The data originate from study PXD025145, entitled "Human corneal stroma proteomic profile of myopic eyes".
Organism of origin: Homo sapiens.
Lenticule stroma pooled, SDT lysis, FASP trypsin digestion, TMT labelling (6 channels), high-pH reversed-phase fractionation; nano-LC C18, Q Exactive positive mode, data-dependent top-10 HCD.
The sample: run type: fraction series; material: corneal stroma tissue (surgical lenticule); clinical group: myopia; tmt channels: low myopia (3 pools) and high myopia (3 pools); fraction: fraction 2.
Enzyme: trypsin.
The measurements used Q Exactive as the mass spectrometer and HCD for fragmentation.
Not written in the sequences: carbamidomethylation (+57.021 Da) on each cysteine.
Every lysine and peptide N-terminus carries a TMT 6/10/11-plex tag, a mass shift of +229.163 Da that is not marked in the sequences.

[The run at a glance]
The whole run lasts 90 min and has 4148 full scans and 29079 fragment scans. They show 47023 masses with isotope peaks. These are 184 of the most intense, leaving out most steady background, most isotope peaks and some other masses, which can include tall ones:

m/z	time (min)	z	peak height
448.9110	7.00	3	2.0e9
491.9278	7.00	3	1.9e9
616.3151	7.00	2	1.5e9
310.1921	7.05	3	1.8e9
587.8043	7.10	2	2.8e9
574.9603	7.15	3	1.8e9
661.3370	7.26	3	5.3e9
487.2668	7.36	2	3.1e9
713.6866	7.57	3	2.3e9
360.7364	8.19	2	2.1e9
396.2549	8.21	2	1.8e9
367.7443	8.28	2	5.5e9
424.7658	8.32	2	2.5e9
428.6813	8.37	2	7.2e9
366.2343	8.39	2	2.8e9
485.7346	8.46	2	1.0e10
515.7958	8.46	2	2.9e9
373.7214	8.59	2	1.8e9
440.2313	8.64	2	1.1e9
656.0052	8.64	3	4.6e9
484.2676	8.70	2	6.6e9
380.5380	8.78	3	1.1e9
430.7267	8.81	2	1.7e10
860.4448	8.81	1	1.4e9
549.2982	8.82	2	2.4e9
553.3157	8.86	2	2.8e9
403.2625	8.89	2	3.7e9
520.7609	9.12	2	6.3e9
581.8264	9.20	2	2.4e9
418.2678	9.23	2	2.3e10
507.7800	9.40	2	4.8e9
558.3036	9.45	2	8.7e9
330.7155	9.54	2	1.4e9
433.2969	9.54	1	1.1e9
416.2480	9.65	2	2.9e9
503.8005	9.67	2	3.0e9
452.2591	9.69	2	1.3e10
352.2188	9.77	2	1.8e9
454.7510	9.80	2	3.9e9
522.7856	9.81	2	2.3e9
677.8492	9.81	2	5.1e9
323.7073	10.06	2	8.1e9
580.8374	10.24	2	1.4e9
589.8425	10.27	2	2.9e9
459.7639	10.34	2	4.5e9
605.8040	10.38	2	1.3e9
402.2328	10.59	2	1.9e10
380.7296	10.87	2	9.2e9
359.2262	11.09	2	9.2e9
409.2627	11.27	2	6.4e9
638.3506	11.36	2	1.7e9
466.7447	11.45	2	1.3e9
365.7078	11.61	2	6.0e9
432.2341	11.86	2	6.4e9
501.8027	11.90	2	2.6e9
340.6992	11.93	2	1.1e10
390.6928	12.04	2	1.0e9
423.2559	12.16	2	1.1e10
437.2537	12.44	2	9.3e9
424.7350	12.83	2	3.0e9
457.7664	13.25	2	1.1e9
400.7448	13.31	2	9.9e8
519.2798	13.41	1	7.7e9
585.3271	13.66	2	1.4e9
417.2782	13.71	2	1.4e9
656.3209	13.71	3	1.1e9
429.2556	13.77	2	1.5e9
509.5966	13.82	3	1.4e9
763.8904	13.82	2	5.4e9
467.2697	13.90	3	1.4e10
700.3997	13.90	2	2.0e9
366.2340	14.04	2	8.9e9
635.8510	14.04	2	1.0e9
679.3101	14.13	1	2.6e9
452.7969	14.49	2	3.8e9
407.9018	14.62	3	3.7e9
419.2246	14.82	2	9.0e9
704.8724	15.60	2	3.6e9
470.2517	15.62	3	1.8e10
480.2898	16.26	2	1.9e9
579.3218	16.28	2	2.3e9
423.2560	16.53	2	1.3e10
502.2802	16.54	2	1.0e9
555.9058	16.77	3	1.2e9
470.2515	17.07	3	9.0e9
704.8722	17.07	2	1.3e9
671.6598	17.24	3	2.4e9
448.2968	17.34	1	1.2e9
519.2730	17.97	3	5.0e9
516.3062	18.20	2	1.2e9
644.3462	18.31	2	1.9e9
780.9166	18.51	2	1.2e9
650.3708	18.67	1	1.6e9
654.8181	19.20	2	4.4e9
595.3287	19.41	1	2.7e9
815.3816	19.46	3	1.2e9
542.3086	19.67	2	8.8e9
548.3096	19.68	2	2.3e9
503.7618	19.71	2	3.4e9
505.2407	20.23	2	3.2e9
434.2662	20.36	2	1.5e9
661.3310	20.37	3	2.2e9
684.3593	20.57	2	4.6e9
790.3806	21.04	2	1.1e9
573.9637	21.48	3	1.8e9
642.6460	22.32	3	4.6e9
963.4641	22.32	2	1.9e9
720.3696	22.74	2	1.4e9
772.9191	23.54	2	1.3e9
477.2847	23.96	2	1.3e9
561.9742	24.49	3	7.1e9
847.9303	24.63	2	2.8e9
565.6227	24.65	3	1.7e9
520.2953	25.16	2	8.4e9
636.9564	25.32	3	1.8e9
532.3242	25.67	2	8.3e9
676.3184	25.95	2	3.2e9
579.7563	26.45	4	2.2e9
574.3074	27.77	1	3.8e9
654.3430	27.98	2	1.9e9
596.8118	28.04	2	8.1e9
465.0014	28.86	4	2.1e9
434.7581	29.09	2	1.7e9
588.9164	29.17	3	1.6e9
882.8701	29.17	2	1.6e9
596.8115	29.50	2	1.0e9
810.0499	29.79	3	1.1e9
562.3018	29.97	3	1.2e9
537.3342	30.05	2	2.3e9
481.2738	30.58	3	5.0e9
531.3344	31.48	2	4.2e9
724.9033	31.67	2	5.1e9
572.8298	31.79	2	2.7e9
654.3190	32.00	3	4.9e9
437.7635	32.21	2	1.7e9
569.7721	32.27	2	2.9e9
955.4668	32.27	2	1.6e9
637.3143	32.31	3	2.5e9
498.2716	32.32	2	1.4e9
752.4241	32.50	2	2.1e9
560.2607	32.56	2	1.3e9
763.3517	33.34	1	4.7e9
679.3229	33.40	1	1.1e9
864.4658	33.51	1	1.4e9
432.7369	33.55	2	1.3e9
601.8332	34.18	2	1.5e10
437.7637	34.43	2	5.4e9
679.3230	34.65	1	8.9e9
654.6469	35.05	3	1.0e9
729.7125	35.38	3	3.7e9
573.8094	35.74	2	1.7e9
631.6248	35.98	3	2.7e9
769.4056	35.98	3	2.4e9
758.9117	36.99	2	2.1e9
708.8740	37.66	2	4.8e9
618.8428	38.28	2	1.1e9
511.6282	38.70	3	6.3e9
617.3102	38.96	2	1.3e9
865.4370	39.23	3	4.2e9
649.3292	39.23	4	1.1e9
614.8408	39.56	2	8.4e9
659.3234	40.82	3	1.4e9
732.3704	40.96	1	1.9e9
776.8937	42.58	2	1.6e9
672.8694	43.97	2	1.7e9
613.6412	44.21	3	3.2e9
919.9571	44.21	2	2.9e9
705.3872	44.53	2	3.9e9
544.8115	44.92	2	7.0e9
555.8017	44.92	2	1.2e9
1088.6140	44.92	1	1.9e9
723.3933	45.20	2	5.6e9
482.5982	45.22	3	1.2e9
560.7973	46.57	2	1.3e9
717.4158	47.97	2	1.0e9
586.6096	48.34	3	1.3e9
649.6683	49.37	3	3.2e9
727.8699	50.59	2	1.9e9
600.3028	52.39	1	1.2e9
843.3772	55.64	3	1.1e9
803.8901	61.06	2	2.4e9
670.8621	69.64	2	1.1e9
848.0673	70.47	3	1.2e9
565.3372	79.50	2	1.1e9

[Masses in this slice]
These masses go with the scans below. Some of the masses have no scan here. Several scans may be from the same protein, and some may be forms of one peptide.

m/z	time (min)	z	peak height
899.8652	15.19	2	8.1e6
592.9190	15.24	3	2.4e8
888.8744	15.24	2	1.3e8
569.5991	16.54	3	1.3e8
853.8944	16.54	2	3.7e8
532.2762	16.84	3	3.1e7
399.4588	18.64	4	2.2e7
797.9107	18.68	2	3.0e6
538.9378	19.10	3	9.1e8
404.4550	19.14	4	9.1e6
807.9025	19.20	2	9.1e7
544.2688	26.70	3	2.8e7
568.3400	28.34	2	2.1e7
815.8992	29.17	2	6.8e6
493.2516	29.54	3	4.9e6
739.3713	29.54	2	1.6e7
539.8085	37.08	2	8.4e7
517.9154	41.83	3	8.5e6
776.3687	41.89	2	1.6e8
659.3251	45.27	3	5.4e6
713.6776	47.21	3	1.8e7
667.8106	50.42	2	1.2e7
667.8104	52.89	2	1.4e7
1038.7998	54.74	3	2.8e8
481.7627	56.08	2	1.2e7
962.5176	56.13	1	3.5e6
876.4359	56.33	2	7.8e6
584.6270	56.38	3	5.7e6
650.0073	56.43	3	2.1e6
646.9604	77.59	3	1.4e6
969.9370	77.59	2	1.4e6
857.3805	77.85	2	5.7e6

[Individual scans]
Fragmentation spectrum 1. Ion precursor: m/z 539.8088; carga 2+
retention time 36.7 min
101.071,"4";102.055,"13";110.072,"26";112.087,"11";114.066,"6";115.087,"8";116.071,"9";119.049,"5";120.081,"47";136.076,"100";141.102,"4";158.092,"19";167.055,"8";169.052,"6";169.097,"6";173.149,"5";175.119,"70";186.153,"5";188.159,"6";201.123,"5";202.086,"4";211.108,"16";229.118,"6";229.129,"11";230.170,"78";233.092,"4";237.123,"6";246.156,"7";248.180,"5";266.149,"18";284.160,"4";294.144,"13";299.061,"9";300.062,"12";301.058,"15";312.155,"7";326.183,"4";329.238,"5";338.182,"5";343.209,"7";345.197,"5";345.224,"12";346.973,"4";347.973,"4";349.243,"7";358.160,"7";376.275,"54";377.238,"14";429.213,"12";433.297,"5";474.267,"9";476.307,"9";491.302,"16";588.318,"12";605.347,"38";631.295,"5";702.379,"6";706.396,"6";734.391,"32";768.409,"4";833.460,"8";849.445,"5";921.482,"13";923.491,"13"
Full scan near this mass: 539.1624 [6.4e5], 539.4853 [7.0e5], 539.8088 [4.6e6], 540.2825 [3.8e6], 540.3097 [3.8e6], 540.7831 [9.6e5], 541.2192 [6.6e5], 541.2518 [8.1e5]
Proposed peptides:
  FVEQ(+0.98)VAR, confident
Marked peaks:
m/z 102.06: imm(E)
m/z 112.09: imm(R-NH3)
m/z 120.08: imm(F)
m/z 158.09: y1-NH3
m/z 175.12: y1
m/z 229.13: y2-NH3
m/z 230.17: whole tag
m/z 246.16: y2
m/z 345.22: y3
m/z 349.24: a1
m/z 358.16: int VEQ(+0.98)
m/z 377.24: b1
m/z 474.27: y4
m/z 476.31: b2
m/z 605.35: b3
m/z 702.38: y6
m/z 706.40: a4
m/z 734.39: b4
m/z 833.46: b5

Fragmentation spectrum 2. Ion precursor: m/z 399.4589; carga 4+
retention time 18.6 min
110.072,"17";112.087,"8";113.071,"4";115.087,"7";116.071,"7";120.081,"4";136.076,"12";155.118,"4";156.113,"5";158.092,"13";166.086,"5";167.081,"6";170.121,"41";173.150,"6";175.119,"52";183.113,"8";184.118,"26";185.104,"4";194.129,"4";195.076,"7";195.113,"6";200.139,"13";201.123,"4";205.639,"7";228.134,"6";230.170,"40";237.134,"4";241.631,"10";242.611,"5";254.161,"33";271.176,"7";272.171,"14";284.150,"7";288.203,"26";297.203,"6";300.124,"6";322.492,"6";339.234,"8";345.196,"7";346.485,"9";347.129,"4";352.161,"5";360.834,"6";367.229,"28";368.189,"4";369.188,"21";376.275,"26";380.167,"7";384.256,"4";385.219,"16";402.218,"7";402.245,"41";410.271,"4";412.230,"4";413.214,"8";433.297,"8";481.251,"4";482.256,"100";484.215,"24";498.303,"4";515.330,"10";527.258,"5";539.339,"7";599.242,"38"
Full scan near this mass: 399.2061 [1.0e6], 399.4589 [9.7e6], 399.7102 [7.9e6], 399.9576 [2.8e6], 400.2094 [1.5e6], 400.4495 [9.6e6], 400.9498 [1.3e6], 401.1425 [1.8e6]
Proposed peptides:
  HDPRDDDLNLR, confident
Marked peaks:
m/z 110.07: imm(H)
m/z 112.09: imm(R-NH3)
m/z 158.09: y1-NH3
m/z 175.12: y1
m/z 184.12: b1++
m/z 200.14: int LN-CO
m/z 228.13: int LN
m/z 230.17: whole tag
m/z 241.63: b2++
m/z 254.16: int PR
m/z 271.18: y2-NH3
m/z 284.15: b5+++
m/z 288.20: y2
m/z 322.49: b6+++
m/z 339.23: a1
m/z 360.83: b7+++
m/z 367.23: b1
m/z 369.19: int DPR
m/z 385.22: y3-NH3
m/z 402.25: y3
m/z 482.26: b2
m/z 484.22: int DPRD
m/z 498.30: y4-NH3
m/z 515.33: y4
m/z 599.24: int PRDDD

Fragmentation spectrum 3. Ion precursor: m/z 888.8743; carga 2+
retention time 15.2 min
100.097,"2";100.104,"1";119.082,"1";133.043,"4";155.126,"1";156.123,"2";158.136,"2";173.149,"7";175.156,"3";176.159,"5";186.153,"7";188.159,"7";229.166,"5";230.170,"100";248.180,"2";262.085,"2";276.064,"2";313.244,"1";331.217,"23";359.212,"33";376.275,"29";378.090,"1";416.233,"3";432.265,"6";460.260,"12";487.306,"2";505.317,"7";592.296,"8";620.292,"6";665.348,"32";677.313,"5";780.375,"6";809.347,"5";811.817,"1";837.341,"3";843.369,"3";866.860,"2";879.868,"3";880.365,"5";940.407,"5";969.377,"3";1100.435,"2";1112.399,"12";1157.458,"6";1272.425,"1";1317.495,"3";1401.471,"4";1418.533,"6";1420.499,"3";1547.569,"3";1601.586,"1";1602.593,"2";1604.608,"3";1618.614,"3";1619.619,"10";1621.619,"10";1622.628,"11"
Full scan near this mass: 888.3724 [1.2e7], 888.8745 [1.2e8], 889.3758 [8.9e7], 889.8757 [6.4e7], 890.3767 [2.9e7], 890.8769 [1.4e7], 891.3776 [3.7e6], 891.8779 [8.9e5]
Proposed peptides:
  ETCGCCDCEK, confident
Marked peaks:
m/z 133.04: imm(C(cam))
m/z 230.17: whole tag
m/z 262.09: int TC
m/z 276.06: int CD
m/z 331.22: a1
m/z 359.21: b1
m/z 376.28: y1
m/z 378.09: int CGC
m/z 432.27: a2
m/z 460.26: b2
m/z 487.31: y2-H2O
m/z 505.32: y2
m/z 592.30: a3
m/z 620.29: b3
m/z 665.35: y3
m/z 677.31: b4
m/z 780.38: y4
m/z 809.35: a5
m/z 837.34: b5
m/z 879.87: precursor-H2O++
m/z 880.37: precursor-NH3++
m/z 940.41: y5
m/z 1100.44: y6
m/z 1112.40: b7
m/z 1157.46: y7
m/z 1272.43: b8
m/z 1317.50: y8
m/z 1401.47: b9
m/z 1418.53: y9

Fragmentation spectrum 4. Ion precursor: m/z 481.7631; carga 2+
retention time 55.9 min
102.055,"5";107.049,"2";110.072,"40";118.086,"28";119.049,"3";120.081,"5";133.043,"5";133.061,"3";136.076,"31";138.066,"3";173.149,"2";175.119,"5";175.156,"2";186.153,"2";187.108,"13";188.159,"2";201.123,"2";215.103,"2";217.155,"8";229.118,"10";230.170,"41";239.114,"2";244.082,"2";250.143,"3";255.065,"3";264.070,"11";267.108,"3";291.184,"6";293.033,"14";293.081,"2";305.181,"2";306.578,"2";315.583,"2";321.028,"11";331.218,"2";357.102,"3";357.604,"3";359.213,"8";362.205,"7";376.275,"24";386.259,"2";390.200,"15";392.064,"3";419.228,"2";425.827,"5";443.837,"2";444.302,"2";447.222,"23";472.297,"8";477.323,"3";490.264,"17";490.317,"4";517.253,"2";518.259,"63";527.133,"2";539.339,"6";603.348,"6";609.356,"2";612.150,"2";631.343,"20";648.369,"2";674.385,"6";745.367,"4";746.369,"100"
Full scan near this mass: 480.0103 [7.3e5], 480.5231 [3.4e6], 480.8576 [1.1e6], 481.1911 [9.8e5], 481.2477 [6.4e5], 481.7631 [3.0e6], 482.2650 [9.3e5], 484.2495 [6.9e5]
Proposed peptides:
  CGALDVV, confident
Marked peaks:
m/z 118.09: y1
m/z 133.04: imm(C(cam))
m/z 187.11: int DV-CO
m/z 201.12: int LD-CO
m/z 215.10: int DV
m/z 217.16: y2
m/z 229.12: int LD
m/z 230.17: whole tag
m/z 362.21: a1
m/z 390.20: b1
m/z 419.23: a2
m/z 447.22: b2
m/z 490.26: a3
m/z 518.26: b3
m/z 603.35: a4
m/z 631.34: b4
m/z 746.37: b5

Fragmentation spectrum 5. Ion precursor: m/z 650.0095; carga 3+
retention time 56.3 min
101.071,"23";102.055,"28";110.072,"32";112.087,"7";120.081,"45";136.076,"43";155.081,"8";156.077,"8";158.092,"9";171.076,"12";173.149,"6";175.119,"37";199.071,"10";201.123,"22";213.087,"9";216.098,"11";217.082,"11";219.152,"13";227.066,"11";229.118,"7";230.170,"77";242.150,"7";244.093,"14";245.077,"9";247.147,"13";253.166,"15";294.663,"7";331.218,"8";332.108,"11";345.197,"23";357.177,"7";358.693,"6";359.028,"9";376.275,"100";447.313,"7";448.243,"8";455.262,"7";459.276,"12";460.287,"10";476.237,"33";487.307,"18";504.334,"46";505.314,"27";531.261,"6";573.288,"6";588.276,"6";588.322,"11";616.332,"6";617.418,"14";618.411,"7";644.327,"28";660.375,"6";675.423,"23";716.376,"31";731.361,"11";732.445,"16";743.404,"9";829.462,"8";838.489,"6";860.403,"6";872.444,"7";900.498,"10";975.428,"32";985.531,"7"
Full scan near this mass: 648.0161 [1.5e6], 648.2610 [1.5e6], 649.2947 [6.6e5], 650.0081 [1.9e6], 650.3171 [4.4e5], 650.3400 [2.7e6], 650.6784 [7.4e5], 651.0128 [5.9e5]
Proposed peptides:
  DMPASEDLQDLQK, confident
Marked peaks:
m/z 101.07: imm(Q)
m/z 102.06: imm(E)
m/z 230.17: whole tag
m/z 332.11: int SED
m/z 345.20: b1
m/z 357.18: int DLQ
m/z 376.28: y1
m/z 448.24: a2
m/z 476.24: b2
m/z 504.33: y2
m/z 573.29: b3
m/z 616.33: a4
m/z 617.42: y3
m/z 644.33: b4
m/z 731.36: b5
m/z 732.45: y4
m/z 860.40: b6
m/z 975.43: b7

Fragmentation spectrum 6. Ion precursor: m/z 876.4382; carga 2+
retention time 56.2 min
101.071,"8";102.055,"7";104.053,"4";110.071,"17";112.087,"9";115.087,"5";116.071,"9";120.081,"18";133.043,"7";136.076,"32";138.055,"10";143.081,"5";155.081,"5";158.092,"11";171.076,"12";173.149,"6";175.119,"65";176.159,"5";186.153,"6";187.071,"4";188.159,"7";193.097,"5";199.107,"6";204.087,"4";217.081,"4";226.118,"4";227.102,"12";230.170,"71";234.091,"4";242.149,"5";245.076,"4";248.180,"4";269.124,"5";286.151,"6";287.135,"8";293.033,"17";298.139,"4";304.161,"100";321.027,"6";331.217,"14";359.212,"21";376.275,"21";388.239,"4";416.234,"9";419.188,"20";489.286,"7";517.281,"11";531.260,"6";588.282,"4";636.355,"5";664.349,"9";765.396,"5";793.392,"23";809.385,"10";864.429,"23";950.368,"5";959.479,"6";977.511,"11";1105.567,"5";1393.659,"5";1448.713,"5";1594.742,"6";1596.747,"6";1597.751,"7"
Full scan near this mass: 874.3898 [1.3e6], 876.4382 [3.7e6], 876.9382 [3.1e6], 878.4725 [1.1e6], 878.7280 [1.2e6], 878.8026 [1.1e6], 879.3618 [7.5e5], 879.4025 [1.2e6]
Proposed peptides:
  EGTFEAIQLDDER, confident
Marked peaks:
m/z 101.07: imm(Q)
m/z 102.06: imm(E)
m/z 112.09: imm(R-NH3)
m/z 120.08: imm(F)
m/z 158.09: y1-NH3
m/z 175.12: y1
m/z 217.08: int DE-CO
m/z 230.17: whole tag
m/z 242.15: int IQ
m/z 245.08: int DE
m/z 286.15: y2-H2O
m/z 287.14: y2-NH3
m/z 304.16: y2
m/z 331.22: a1
m/z 359.21: b1
m/z 388.24: a2
m/z 416.23: b2
m/z 419.19: y3
m/z 489.29: a3
m/z 517.28: b3
m/z 636.36: a4
m/z 664.35: b4
m/z 765.40: a5
m/z 793.39: b5
m/z 864.43: b6
m/z 959.48: y8
m/z 977.51: b7
m/z 1105.57: b8
m/z 1393.66: y12
m/z 1448.71: b11

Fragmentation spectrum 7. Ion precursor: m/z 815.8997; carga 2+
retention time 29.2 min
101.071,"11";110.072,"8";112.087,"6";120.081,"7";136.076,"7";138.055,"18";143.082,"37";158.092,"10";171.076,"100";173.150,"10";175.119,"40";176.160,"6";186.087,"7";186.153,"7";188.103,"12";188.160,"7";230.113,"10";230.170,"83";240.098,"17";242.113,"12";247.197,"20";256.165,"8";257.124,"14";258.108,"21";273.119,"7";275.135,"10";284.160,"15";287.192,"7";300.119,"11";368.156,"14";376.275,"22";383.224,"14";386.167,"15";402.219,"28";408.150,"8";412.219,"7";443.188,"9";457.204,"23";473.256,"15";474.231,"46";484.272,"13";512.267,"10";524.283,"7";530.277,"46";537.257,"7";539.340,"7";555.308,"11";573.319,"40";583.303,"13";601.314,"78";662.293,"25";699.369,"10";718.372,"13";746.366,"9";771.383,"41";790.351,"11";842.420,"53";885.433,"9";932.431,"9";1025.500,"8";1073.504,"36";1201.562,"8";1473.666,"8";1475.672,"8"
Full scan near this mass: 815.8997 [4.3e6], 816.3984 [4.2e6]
Proposed peptides:
  H(+15.99)EAYGECYK, possible
Marked peaks:
m/z 110.07: imm(H)
m/z 136.08: imm(Y)
m/z 230.17: whole tag
m/z 376.28: y1
m/z 383.22: b1
m/z 484.27: a2
m/z 512.27: b2
m/z 539.34: y2
m/z 555.31: a3
m/z 583.30: b3
m/z 699.37: y3
m/z 718.37: a4
m/z 746.37: b4
m/z 885.43: y5
m/z 932.43: b6

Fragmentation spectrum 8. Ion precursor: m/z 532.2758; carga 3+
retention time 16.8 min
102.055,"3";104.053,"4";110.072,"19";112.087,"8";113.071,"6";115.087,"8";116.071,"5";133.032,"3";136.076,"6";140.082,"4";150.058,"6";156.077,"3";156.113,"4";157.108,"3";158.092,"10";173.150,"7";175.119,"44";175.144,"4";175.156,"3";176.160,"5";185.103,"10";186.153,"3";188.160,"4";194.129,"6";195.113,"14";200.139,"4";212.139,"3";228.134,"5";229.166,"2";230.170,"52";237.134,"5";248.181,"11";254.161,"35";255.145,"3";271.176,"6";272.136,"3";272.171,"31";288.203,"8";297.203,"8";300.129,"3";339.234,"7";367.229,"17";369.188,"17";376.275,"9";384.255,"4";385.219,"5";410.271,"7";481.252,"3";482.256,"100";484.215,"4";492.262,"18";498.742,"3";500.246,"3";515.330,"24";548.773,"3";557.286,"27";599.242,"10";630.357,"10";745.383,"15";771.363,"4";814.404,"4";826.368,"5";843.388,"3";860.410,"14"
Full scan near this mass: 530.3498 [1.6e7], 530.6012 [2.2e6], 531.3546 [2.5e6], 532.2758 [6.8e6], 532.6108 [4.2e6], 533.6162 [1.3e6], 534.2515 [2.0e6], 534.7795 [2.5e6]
The same neutral mass as scan 2, in a different charge state, but 2 min earlier. Shared peaks include scan 2's b1, b2, y1, y2 and y4.
Proposed peptides:
  HDPRDDDLNLR, confident
Marked peaks:
m/z 110.07: imm(H)
m/z 112.09: imm(R-NH3)
m/z 157.11: y1-H2O
m/z 158.09: y1-NH3
m/z 175.12: y1
m/z 200.14: int LN-CO
m/z 228.13: int LN
m/z 230.17: whole tag
m/z 254.16: int PR
m/z 271.18: y2-NH3
m/z 272.14: int RD
m/z 288.20: y2
m/z 339.23: a1
m/z 367.23: b1
m/z 369.19: int DPR
m/z 385.22: y3-NH3
m/z 482.26: b2
m/z 484.22: int DPRD
m/z 500.25: y8-NH3++
m/z 515.33: y4
m/z 548.77: y9-NH3++
m/z 557.29: y9++
m/z 599.24: int PRDDD
m/z 630.36: y5
m/z 745.38: y6
m/z 843.39: y7-NH3
m/z 860.41: y7

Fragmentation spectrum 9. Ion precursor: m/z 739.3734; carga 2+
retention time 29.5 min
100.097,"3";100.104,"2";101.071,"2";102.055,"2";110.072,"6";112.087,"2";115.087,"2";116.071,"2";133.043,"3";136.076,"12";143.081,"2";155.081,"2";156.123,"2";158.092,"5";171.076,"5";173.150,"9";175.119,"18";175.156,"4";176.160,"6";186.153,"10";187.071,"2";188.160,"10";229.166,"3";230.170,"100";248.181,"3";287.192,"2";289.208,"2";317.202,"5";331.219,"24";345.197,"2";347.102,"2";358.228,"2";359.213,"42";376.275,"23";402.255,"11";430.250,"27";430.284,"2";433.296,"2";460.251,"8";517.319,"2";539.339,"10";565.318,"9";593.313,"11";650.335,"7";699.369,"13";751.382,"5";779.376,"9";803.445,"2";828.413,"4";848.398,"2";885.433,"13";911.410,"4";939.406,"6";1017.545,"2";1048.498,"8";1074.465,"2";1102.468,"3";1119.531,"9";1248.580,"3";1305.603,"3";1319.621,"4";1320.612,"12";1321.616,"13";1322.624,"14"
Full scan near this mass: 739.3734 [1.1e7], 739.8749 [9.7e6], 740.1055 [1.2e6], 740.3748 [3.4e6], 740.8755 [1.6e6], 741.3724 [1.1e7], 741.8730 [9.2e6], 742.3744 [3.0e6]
Proposed peptides:
  EAYGECYK, confident
Marked peaks:
m/z 102.06: imm(E)
m/z 133.04: imm(C(cam))
m/z 136.08: imm(Y)
m/z 187.07: int GE
m/z 230.17: whole tag
m/z 331.22: a1
m/z 347.10: int GEC
m/z 359.21: b1
m/z 376.28: y1
m/z 402.26: a2
m/z 430.25: b2
m/z 539.34: y2
m/z 565.32: a3
m/z 593.31: b3
m/z 650.34: b4
m/z 699.37: y3
m/z 751.38: a5
m/z 779.38: b5
m/z 828.41: y4
m/z 885.43: y5
m/z 911.41: a6
m/z 939.41: b6
m/z 1048.50: y6
m/z 1102.47: b7
m/z 1119.53: y7

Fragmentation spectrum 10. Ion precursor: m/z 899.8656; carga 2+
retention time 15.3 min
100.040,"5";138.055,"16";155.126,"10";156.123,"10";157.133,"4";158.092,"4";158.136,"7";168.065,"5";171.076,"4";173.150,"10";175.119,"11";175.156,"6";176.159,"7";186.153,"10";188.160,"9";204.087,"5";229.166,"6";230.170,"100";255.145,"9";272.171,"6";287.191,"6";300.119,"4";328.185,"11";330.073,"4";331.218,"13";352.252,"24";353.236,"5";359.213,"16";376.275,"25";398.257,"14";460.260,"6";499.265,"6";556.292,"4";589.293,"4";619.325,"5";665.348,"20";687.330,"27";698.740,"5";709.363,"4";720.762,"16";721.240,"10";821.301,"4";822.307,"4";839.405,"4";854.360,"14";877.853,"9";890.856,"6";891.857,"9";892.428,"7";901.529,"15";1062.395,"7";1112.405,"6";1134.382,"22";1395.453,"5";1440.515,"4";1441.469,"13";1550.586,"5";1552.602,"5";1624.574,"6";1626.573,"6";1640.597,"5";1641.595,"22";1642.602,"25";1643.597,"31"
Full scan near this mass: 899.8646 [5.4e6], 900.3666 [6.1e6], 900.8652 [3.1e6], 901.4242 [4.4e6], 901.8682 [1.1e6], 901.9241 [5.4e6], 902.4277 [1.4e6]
Proposed peptides:
  ETCGCCDCEK with a sodium ion in place of a proton (+21.982 Da) (unlocalised), unlikely
Marked peaks:
m/z 230.17: whole tag
m/z 331.22: a1
m/z 359.21: b1
m/z 376.28: y1
m/z 460.26: b2
m/z 665.35: y3
m/z 720.76: y9++
m/z 890.86: precursor-H2O++
m/z 1134.38: b7
m/z 1440.52: y9

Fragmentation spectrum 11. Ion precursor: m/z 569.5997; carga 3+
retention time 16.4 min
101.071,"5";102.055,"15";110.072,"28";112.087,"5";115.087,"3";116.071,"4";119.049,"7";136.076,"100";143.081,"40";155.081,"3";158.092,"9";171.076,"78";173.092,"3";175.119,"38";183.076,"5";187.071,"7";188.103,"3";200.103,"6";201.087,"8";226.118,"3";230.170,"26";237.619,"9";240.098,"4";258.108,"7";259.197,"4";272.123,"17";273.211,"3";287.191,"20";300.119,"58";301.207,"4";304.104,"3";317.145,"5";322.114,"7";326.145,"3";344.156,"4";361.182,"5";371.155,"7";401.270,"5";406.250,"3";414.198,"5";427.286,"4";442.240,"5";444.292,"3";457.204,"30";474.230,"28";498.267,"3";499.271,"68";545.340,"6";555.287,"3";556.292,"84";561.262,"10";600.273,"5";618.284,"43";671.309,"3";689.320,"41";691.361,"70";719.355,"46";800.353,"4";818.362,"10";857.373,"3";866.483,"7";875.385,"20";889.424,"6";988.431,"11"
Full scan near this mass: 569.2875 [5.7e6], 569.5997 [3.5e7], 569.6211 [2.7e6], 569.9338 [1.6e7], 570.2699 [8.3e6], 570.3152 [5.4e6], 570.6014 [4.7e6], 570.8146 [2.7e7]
Proposed peptides:
  GPDGYP(+15.99)GEAGSP(+15.99)GER, probable
Marked peaks:
m/z 102.06: imm(E)
m/z 112.09: imm(R-NH3)
m/z 136.08: imm(Y)
m/z 143.08: int P(+15.99)G-CO
m/z 158.09: y1-NH3
m/z 171.08: int P(+15.99)G
m/z 173.09: int EA-CO
m/z 175.12: y1
m/z 183.08: int EA-H2O
m/z 187.07: int GE
m/z 201.09: int EA
m/z 230.17: whole tag
m/z 237.62: y4++
m/z 240.10: int GEA-H2O
m/z 258.11: int GEA
m/z 259.20: a1
m/z 287.19: b1
m/z 300.12: int P(+15.99)GE
m/z 344.16: y3-NH3
m/z 361.18: y3
m/z 371.16: int P(+15.99)GEA
m/z 457.20: y4-NH3
m/z 474.23: y4
m/z 499.27: b3
m/z 556.29: b4
m/z 561.26: y5
m/z 600.27: y6-H2O
m/z 618.28: y6
m/z 671.31: y7-H2O
m/z 689.32: y7
m/z 691.36: a5
m/z 719.36: b5
m/z 800.35: y8-H2O
m/z 818.36: y8
m/z 857.37: y9-H2O
m/z 875.39: y9
m/z 889.42: b7
m/z 988.43: y10

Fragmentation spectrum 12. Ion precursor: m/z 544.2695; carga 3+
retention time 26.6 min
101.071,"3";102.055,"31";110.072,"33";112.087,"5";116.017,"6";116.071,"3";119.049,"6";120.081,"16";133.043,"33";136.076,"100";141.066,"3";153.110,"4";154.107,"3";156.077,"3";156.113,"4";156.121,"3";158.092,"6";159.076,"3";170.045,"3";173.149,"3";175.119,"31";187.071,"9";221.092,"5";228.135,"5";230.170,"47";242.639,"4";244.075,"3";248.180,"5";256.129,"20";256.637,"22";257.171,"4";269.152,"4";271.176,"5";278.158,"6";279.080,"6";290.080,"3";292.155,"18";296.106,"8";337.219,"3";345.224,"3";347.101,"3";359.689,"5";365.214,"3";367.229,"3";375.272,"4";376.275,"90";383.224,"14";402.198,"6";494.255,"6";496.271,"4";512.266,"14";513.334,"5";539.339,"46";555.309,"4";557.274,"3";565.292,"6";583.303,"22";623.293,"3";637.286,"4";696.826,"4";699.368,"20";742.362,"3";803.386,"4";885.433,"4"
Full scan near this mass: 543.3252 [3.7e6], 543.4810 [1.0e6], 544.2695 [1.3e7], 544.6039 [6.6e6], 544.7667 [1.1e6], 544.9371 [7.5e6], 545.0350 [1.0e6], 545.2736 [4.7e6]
Against scan 9, this peptide measures about 153.05 Da heavier. The peaks in common include that scan's y1, y2, y3 and y5. Moved by the same mass: scan 9's b1 to 512.27 (b2 here), b2 to 583.30 (b3 here), b4 to 803.39 (b5 here).
Proposed peptides:
  H(+15.99)EAYGECYK, likely
Marked peaks:
m/z 102.06: imm(E)
m/z 110.07: imm(H)
m/z 133.04: imm(C(cam))
m/z 136.08: imm(Y)
m/z 159.08: int GE-CO
m/z 187.07: int GE
m/z 221.09: int YG
m/z 230.17: whole tag
m/z 256.64: b2++
m/z 290.08: int EC
m/z 292.16: b3++
m/z 347.10: int GEC
m/z 376.28: y1
m/z 383.22: b1
m/z 402.20: b5++
m/z 494.26: b2-H2O
m/z 512.27: b2
m/z 539.34: y2
m/z 555.31: a3
m/z 565.29: b3-H2O
m/z 583.30: b3
m/z 699.37: y3
m/z 803.39: b5
m/z 885.43: y5

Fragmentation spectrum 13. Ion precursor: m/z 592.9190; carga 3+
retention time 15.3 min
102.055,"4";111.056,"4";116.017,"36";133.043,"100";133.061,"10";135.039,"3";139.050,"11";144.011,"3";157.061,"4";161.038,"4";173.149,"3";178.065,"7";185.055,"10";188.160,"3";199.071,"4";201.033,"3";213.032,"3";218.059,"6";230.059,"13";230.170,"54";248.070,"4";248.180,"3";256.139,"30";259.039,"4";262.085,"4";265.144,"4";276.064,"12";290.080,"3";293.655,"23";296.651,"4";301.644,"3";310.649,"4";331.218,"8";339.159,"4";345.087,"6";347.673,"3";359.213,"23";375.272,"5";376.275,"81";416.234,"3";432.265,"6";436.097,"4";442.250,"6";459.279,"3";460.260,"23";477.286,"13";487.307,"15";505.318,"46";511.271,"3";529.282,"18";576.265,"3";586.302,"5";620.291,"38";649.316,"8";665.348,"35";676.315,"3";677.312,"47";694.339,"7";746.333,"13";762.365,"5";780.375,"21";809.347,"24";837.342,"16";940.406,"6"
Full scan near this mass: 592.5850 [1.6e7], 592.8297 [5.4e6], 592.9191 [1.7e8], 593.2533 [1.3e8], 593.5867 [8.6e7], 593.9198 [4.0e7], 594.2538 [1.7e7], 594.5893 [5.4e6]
Same neutral mass as scan 3, in a different charge state and at about the same time. Shared peaks include scan 3's b3, b4, b5, y1, y2, y3, y4 and y5.
Proposed peptides:
  ETCGCCDCEK, confident
Marked peaks:
m/z 102.06: imm(E)
m/z 133.04: imm(C(cam))
m/z 218.06: int CG
m/z 230.17: whole tag
m/z 248.07: int CD-CO
m/z 262.09: int TC
m/z 276.06: int CD
m/z 290.08: int CE
m/z 331.22: a1
m/z 359.21: b1
m/z 376.28: y1
m/z 432.27: a2
m/z 436.10: int CCD
m/z 442.25: b2-H2O
m/z 460.26: b2
m/z 487.31: y2-H2O
m/z 505.32: y2
m/z 620.29: b3
m/z 649.32: a4
m/z 665.35: y3
m/z 677.31: b4
m/z 762.37: y4-H2O
m/z 780.38: y4
m/z 809.35: a5
m/z 837.34: b5
m/z 940.41: y5

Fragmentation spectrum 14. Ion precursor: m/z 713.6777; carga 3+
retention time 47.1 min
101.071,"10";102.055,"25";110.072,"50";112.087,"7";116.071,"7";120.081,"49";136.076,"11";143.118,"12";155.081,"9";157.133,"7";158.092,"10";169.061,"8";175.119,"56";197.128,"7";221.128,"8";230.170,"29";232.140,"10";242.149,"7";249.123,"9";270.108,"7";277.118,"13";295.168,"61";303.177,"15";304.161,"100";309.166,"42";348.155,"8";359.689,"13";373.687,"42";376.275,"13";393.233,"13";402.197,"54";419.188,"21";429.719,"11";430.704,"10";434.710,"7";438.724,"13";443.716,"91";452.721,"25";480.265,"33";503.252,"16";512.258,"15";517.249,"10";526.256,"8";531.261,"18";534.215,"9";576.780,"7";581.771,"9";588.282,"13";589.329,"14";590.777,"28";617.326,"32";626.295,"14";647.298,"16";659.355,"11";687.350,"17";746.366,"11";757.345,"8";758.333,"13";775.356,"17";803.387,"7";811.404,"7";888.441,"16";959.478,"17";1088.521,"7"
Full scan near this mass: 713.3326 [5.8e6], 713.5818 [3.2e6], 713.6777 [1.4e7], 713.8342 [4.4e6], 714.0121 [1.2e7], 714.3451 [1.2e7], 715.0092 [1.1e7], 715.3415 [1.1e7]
Compared with scan 6, this peptide measures about 387.15 Da heavier. Shared peaks include that scan's y1, y2, y3 and y8. Moved by the same mass: that scan's b1 to 746.37 (b4 here), b2 to 803.39 (b5 here).
Proposed peptides:
  YSHEGTFEAIQLDDER, confident
Marked peaks:
m/z 101.07: imm(Q)
m/z 102.06: imm(E)
m/z 110.07: imm(H)
m/z 112.09: imm(R-NH3)
m/z 120.08: imm(F)
m/z 136.08: imm(Y)
m/z 158.09: y1-NH3
m/z 175.12: y1
m/z 221.13: int TF-CO
m/z 230.17: whole tag
m/z 242.15: int IQ
m/z 249.12: int TF
m/z 277.12: int FE
m/z 304.16: y2
m/z 309.17: b3++
m/z 348.16: int FEA
m/z 373.69: b4++
m/z 393.23: b1
m/z 402.20: b5++
m/z 419.19: y3
m/z 443.72: b6-H2O++
m/z 452.72: b6++
m/z 480.27: b2
m/z 517.25: b7-H2O++
m/z 526.26: b7++
m/z 534.22: y4
m/z 581.77: b8-H2O++
m/z 589.33: a3
m/z 590.78: b8++
m/z 617.33: b3
m/z 626.30: b9++
m/z 647.30: y5
m/z 746.37: b4
m/z 757.35: y6-H2O
m/z 758.33: y6-NH3
m/z 775.36: y6
m/z 803.39: b5
m/z 888.44: y7
m/z 959.48: y8
m/z 1088.52: y9

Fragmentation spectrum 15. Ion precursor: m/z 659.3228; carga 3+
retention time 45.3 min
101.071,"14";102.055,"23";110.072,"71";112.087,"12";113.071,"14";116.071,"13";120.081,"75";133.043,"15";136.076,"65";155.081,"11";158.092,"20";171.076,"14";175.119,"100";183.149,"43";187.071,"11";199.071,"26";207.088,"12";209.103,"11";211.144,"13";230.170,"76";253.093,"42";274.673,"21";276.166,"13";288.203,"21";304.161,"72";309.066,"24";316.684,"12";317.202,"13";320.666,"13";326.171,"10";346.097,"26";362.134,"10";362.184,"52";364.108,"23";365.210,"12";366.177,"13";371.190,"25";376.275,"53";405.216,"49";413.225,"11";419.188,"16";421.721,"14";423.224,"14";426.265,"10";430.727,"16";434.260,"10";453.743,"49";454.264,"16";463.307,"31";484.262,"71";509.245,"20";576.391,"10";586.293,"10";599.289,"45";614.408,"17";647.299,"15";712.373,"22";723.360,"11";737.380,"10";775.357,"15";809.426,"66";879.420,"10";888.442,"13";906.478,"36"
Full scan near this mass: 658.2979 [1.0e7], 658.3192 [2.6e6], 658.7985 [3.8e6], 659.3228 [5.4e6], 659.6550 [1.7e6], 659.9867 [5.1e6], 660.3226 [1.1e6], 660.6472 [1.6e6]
Against scan 14, this peptide measures about 163.06 Da lighter. Shared peaks include that scan's y1, y2, y3, y5 and y6. Moved by the same mass, divided by the ion's charge: scan 14's b2 to 317.20 (b1 here), b3 to 454.26 (b2 here), b5++ to 320.67 (b4++ here), b6++ to 371.19 (b5++ here), b8++ to 509.25 (b7++ here).
Proposed peptides:
  SHEGTFEAIQLDDER, confident
Marked peaks:
m/z 101.07: imm(Q)
m/z 102.06: imm(E)
m/z 110.07: imm(H)
m/z 112.09: imm(R-NH3)
m/z 120.08: imm(F)
m/z 158.09: y1-NH3
m/z 175.12: y1
m/z 230.17: whole tag
m/z 304.16: y2
m/z 317.20: b1
m/z 320.67: b4++
m/z 362.18: b5-H2O++
m/z 371.19: b5++
m/z 419.19: y3
m/z 426.27: a2
m/z 454.26: b2
m/z 509.25: b7++
m/z 647.30: y5
m/z 723.36: b5-H2O
m/z 775.36: y6
m/z 888.44: b6

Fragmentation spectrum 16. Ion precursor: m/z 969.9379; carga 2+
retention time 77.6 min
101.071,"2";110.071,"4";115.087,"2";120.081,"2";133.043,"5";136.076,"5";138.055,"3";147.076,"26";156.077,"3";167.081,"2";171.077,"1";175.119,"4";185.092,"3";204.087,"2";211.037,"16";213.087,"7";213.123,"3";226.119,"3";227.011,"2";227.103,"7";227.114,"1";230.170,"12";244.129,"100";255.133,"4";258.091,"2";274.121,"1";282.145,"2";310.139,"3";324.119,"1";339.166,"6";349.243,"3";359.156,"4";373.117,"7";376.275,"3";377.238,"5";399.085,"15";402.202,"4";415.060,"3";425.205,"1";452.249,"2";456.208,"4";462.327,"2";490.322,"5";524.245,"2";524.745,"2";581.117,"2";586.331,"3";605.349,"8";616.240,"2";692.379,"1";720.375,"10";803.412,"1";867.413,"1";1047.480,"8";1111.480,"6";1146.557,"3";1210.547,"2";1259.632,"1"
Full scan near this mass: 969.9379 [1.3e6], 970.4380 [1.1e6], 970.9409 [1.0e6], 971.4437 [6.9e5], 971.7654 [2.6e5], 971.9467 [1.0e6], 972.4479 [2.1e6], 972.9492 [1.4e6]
Proposed peptides:
  FIDDM(+15.99)EDVLCPDPQ, confident
Marked peaks:
m/z 101.07: imm(Q)
m/z 120.08: imm(F)
m/z 133.04: imm(C(cam))
m/z 147.08: y1
m/z 185.09: int PD-CO
m/z 213.09: int PD
m/z 226.12: y2-H2O
m/z 227.10: y2-NH3
m/z 230.17: whole tag
m/z 244.13: y2
m/z 258.09: int CP
m/z 274.12: int LC
m/z 310.14: int PDP
m/z 349.24: a1
m/z 359.16: y3
m/z 373.12: int CPD
m/z 377.24: b1
m/z 456.21: y4
m/z 462.33: a2
m/z 490.32: b2
m/z 605.35: b3
m/z 616.24: y5
m/z 692.38: a4
m/z 720.38: b4
m/z 803.41: b5-CH4SO
m/z 867.41: b5
m/z 1047.48: b7-CH4SO
m/z 1111.48: b7
m/z 1146.56: b8-CH4SO
m/z 1210.55: b8
m/z 1259.63: b9-CH4SO

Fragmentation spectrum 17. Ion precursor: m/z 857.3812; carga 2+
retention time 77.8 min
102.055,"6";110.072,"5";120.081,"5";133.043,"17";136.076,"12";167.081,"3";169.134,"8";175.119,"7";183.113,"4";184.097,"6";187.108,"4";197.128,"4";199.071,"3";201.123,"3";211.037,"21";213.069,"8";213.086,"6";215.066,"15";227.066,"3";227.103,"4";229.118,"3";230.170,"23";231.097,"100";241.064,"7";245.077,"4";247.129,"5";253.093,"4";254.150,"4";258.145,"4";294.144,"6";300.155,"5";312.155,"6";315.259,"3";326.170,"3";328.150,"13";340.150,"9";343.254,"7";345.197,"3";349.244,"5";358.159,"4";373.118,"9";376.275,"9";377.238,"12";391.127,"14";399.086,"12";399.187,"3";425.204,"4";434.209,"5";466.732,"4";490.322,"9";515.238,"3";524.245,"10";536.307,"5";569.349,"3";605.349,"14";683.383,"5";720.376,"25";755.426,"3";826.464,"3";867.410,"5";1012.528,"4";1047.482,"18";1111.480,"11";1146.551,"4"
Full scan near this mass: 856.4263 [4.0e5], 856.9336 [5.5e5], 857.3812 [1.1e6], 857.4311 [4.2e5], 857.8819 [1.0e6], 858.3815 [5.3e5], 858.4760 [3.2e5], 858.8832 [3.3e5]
Compared with scan 16, the neutral mass is about 225.11 Da lighter. Recurring here: that scan's b1, b2, b3, b4, b5 and b7. Shifted by that mass: that scan's y4 to 231.10 (y2 here), y5 to 391.13 (y3 here).
Proposed peptides:
  FIDDM(+15.99)EDVLCPD, confident
Marked peaks:
m/z 102.06: imm(E)
m/z 120.08: imm(F)
m/z 133.04: imm(C(cam))
m/z 213.09: y2-H2O
m/z 230.17: whole tag
m/z 231.10: y2
m/z 349.24: a1
m/z 373.12: y3-H2O
m/z 377.24: b1
m/z 391.13: y3
m/z 490.32: b2
m/z 605.35: b3
m/z 720.38: b4
m/z 867.41: b5
m/z 1047.48: b7-CH4SO
m/z 1111.48: b7
m/z 1146.55: b8-CH4SO

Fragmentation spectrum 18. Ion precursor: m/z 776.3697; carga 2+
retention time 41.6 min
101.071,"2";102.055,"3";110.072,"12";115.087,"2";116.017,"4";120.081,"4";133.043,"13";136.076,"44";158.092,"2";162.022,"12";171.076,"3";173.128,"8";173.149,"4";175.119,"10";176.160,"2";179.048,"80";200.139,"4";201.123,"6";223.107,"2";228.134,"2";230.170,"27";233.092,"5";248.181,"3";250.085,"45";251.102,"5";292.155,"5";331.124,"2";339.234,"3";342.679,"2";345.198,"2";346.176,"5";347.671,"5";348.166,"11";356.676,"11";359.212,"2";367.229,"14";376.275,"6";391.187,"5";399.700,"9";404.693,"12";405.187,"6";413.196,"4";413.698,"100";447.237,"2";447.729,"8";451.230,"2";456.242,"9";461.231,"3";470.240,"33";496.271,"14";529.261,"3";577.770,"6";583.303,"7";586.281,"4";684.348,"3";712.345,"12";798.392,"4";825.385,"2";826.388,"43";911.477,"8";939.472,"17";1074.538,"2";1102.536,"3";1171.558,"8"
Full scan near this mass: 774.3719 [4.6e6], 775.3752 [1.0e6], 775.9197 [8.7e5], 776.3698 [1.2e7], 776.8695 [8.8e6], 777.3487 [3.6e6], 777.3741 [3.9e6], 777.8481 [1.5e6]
Proposed peptides:
  HESENLYSIAC, confident
Marked peaks:
m/z 102.06: imm(E)
m/z 110.07: imm(H)
m/z 133.04: imm(C(cam))
m/z 136.08: imm(Y)
m/z 173.13: int SI-CO
m/z 179.05: y1
m/z 200.14: int NL-CO
m/z 201.12: int SI
m/z 223.11: int YS-CO
m/z 228.13: int NL
m/z 230.17: whole tag
m/z 233.09: int YS-H2O
m/z 250.09: y2
m/z 251.10: int YS
m/z 331.12: int SEN
m/z 339.23: a1
m/z 367.23: b1
m/z 404.69: b5-H2O++
m/z 405.19: b5-NH3++
m/z 413.70: b5++
m/z 461.23: b6-H2O++
m/z 470.24: b6++
m/z 496.27: b2
m/z 583.30: b3
m/z 586.28: b8-H2O++
m/z 684.35: a4
m/z 712.35: b4
m/z 798.39: a5
m/z 826.39: b5
m/z 911.48: a6
m/z 939.47: b6
m/z 1074.54: a7
m/z 1102.54: b7
m/z 1171.56: b8-H2O

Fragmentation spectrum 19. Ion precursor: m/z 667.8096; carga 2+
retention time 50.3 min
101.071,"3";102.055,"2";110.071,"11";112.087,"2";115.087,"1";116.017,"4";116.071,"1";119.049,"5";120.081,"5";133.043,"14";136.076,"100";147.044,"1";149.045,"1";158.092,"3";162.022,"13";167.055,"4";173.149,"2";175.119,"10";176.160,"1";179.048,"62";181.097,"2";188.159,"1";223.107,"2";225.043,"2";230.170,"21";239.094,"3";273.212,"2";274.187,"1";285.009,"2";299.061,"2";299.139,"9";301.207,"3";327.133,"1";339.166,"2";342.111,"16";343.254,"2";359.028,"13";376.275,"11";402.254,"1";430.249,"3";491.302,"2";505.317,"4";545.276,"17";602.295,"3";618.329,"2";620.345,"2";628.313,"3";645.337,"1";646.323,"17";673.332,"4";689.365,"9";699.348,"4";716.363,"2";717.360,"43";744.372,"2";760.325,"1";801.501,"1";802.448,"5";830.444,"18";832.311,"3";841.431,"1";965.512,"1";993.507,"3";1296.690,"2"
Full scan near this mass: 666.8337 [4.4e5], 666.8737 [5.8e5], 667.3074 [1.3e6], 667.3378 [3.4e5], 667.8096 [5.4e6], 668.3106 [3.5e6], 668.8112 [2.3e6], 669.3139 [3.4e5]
Proposed peptides:
  AEDTAIYYC, possible
  AEDTALYYC, possible
Marked peaks for the first candidate:
m/z 102.06: imm(E)
m/z 133.04: imm(C(cam))
m/z 136.08: imm(Y)
m/z 179.05: y1
m/z 230.17: whole tag
m/z 273.21: a1
m/z 299.14: int YY-CO
m/z 301.21: b1
m/z 327.13: int YY
m/z 342.11: y2
m/z 402.25: a2
m/z 430.25: b2
m/z 545.28: b3
m/z 618.33: a4
m/z 628.31: b4-H2O
m/z 646.32: b4
m/z 689.37: a5
m/z 699.35: b5-H2O
m/z 717.36: b5
m/z 802.45: a6
m/z 830.44: b6
m/z 965.51: a7
m/z 993.51: b7

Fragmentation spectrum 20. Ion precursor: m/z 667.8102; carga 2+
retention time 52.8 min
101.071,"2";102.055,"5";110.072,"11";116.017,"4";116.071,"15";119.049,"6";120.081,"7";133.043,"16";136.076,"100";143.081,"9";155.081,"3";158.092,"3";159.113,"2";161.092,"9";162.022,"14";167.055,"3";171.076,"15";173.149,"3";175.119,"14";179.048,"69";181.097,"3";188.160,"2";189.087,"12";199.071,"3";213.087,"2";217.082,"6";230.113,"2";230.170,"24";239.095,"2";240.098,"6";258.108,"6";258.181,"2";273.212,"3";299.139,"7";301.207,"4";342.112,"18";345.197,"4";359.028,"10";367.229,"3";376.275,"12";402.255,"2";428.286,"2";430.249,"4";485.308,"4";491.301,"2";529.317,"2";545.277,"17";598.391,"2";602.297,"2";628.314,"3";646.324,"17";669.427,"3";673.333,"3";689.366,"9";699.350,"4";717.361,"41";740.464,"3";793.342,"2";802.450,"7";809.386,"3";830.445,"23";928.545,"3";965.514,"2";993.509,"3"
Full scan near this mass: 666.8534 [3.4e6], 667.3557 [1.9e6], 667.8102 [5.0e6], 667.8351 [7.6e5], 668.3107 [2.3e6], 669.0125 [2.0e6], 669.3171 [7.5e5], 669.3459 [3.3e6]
Proposed peptides:
  AEDTAIYYC, possible
  AEDTALYYC, possible
Marked peaks for the first candidate:
m/z 102.06: imm(E)
m/z 133.04: imm(C(cam))
m/z 136.08: imm(Y)
m/z 179.05: y1
m/z 189.09: int DT-CO
m/z 199.07: int DT-H2O
m/z 217.08: int DT
m/z 230.17: whole tag
m/z 273.21: a1
m/z 301.21: b1
m/z 342.11: y2
m/z 402.26: a2
m/z 430.25: b2
m/z 545.28: b3
m/z 628.31: b4-H2O
m/z 646.32: b4
m/z 689.37: a5
m/z 699.35: b5-H2O
m/z 717.36: b5
m/z 802.45: a6
m/z 830.45: b6
m/z 965.51: a7
m/z 993.51: b7

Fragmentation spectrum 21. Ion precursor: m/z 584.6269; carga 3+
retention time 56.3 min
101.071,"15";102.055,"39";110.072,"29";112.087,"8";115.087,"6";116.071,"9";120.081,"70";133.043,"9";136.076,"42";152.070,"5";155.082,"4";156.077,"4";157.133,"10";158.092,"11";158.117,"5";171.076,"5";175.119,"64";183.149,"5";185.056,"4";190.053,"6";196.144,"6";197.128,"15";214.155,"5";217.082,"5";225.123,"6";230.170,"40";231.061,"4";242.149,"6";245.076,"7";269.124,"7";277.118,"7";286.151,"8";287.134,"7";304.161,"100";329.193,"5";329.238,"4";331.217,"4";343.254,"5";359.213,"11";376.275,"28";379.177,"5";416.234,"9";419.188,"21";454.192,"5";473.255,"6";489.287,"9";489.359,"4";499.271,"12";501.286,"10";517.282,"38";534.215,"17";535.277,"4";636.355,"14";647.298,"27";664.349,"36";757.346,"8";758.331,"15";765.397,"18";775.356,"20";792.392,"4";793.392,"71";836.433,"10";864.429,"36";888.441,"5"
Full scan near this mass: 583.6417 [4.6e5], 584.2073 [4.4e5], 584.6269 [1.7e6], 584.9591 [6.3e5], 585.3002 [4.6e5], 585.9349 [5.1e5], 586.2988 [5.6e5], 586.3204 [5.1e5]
The same neutral mass as scan 6, in a different charge state and at about the same time. The peaks in common include scan 6's b2, b3, b4, b5, b6, y1, y2 and y3.
Proposed peptides:
  EGTFEAIQLDDER, confident
Marked peaks:
m/z 101.07: imm(Q)
m/z 102.06: imm(E)
m/z 112.09: imm(R-NH3)
m/z 120.08: imm(F)
m/z 158.09: y1-NH3
m/z 175.12: y1
m/z 214.16: int IQ-CO
m/z 217.08: int DE-CO
m/z 230.17: whole tag
m/z 231.06: int DD
m/z 242.15: int IQ
m/z 245.08: int DE
m/z 277.12: int FE
m/z 286.15: y2-H2O
m/z 287.13: y2-NH3
m/z 304.16: y2
m/z 331.22: a1
m/z 359.21: b1
m/z 379.18: y6-H2O++
m/z 416.23: b2
m/z 419.19: y3
m/z 489.29: a3
m/z 499.27: b3-H2O
m/z 517.28: b3
m/z 534.22: y4
m/z 636.36: a4
m/z 647.30: y5
m/z 664.35: b4
m/z 757.35: y6-H2O
m/z 758.33: y6-NH3
m/z 765.40: a5
m/z 775.36: y6
m/z 793.39: b5
m/z 836.43: a6
m/z 864.43: b6
m/z 888.44: y7

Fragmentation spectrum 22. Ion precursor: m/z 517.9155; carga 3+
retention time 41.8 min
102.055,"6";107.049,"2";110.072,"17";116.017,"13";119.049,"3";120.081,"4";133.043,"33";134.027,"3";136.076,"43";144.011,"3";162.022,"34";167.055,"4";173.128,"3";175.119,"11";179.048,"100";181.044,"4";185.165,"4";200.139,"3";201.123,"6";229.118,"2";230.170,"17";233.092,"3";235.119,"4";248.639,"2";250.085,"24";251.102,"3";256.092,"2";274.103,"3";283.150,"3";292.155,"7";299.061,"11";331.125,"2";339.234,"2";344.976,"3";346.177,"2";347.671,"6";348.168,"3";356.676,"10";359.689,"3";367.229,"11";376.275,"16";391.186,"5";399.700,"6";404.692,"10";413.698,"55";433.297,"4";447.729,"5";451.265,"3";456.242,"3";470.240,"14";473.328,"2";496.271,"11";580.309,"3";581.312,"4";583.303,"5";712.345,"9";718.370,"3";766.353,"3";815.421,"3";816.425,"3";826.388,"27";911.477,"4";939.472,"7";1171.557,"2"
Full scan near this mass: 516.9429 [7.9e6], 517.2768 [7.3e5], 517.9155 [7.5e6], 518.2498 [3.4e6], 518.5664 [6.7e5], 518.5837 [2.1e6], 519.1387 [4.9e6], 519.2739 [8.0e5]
Same neutral mass as scan 18, in a different charge state and at about the same time. Recurring here: that scan's b3, b4, b5, b5++, b6, b6++, y1 and y2.
Proposed peptides:
  HESENLYSIAC, confident
Marked peaks:
m/z 102.06: imm(E)
m/z 110.07: imm(H)
m/z 133.04: imm(C(cam))
m/z 136.08: imm(Y)
m/z 173.13: int SI-CO
m/z 179.05: y1
m/z 201.12: int SI
m/z 230.17: whole tag
m/z 233.09: int YS-H2O
m/z 248.64: b2++
m/z 250.09: y2
m/z 251.10: int YS
m/z 283.15: b3-H2O++
m/z 292.16: b3++
m/z 331.13: int SEN
m/z 339.23: a1
m/z 347.67: b4-H2O++
m/z 356.68: b4++
m/z 367.23: b1
m/z 404.69: b5-H2O++
m/z 413.70: b5++
m/z 470.24: b6++
m/z 496.27: b2
m/z 583.30: b3
m/z 712.35: b4
m/z 826.39: b5
m/z 911.48: a6
m/z 939.47: b6
m/z 1171.56: b8-H2O

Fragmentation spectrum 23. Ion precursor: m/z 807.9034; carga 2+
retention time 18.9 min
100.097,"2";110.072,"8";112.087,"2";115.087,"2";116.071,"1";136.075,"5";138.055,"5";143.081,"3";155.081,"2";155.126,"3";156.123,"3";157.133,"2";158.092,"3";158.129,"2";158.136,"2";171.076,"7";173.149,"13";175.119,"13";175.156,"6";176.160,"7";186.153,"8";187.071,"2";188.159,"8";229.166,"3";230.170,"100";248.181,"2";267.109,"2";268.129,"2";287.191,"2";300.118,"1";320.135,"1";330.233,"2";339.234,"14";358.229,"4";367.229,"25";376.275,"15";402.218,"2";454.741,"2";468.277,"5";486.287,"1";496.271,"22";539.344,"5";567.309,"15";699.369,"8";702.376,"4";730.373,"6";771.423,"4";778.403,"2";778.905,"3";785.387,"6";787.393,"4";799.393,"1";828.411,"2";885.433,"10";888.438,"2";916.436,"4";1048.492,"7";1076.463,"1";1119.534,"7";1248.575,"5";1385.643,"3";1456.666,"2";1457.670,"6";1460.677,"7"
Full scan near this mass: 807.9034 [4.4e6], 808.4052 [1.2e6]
Relative to scan 9, this peptide measures about 137.06 Da heavier. Recurring here: scan 9's y1, y2, y3, y4, y5, y6 and y7. Shifted by that mass: that scan's b1 to 496.27 (b2 here), b2 to 567.31 (b3 here), b3 to 730.37 (b4 here), b4 to 787.39 (b5 here), b5 to 916.44 (b6 here).
Proposed peptides:
  HEAYGECYK, confident
Marked peaks:
m/z 110.07: imm(H)
m/z 136.08: imm(Y)
m/z 230.17: whole tag
m/z 339.23: a1
m/z 367.23: b1
m/z 376.28: y1
m/z 468.28: a2
m/z 496.27: b2
m/z 539.34: y2
m/z 567.31: b3
m/z 699.37: y3
m/z 702.38: a4
m/z 730.37: b4
m/z 787.39: b5
m/z 799.39: precursor-NH3++
m/z 828.41: y4
m/z 885.43: y5
m/z 888.44: a6
m/z 916.44: b6
m/z 1048.49: y6
m/z 1076.46: b7
m/z 1119.53: y7
m/z 1248.58: y8

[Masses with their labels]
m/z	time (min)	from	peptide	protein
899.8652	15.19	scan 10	ETCGCCDCEK, carrying a sodium ion in place of a proton (+21.982 Da) at an undetermined site (only a guess)	COL6A2, if the peptide is right
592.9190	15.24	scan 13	ETCGCCDCEK	COL6A2
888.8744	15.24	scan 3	ETCGCCDCEK	COL6A2
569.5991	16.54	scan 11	GPDGYP(+15.99)GEAGSP(+15.99)GER	COL6A2
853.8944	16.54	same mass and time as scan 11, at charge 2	GPDGYP(+15.99)GEAGSP(+15.99)GER	COL6A2
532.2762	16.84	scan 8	HDPRDDDLNLR	COL6A2
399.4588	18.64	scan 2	HDPRDDDLNLR	COL6A2
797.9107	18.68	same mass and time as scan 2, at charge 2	HDPRDDDLNLR	COL6A2
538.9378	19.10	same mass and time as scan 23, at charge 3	HEAYGECYK	COL6A2
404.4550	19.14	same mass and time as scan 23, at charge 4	HEAYGECYK	COL6A2
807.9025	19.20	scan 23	HEAYGECYK	COL6A2
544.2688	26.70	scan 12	H(+15.99)EAYGECYK (uncertain)	COL6A2, if the peptide is right
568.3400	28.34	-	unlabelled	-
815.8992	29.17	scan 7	H(+15.99)EAYGECYK (only a guess)	COL6A2, if the peptide is right
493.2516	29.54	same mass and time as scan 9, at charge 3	EAYGECYK	COL6A2
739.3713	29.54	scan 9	EAYGECYK	COL6A2
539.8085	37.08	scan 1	FVEQ(+0.98)VAR	COL6A2
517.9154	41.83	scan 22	HESENLYSIAC	COL6A2
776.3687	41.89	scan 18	HESENLYSIAC	COL6A2
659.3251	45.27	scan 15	SHEGTFEAIQLDDER	COL6A2
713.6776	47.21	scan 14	YSHEGTFEAIQLDDER	COL6A2
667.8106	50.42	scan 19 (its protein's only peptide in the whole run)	AEDTAIYYC (I or L uncertain)	IGHV3-43D (or a close relative) (rests on one peptide)
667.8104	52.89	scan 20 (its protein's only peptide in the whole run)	AEDTAIYYC (I or L uncertain)	IGHV3-43D (or a close relative) (rests on one peptide)
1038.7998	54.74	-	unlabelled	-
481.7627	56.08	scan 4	CGALDVV	COL6A2
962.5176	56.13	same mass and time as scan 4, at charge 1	CGALDVV	COL6A2
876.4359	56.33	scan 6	EGTFEAIQLDDER	COL6A2
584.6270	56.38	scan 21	EGTFEAIQLDDER	COL6A2
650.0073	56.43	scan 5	DMPASEDLQDLQK	SELENOP
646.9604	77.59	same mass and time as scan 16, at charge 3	FIDDM(+15.99)EDVLCPDPQ	COL6A2
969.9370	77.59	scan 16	FIDDM(+15.99)EDVLCPDPQ	COL6A2
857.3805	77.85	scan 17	FIDDM(+15.99)EDVLCPD	COL6A2

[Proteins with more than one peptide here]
- Scans 1, 2, 3, 4, 6, 8, 9, 11, 13, 14, 15, 16, 17, 18, 21, 22 and 23: 13 peptides of Collagen alpha-2(VI) chain (COL6A2, P12110). These scans cover residues 240-248, 352-366, 600-609, 611-617, 665-680, 735-745, 767-777, 797-810 and 855-861 of its 1019 residues. Scans 7, 10 and 12 may belong here too.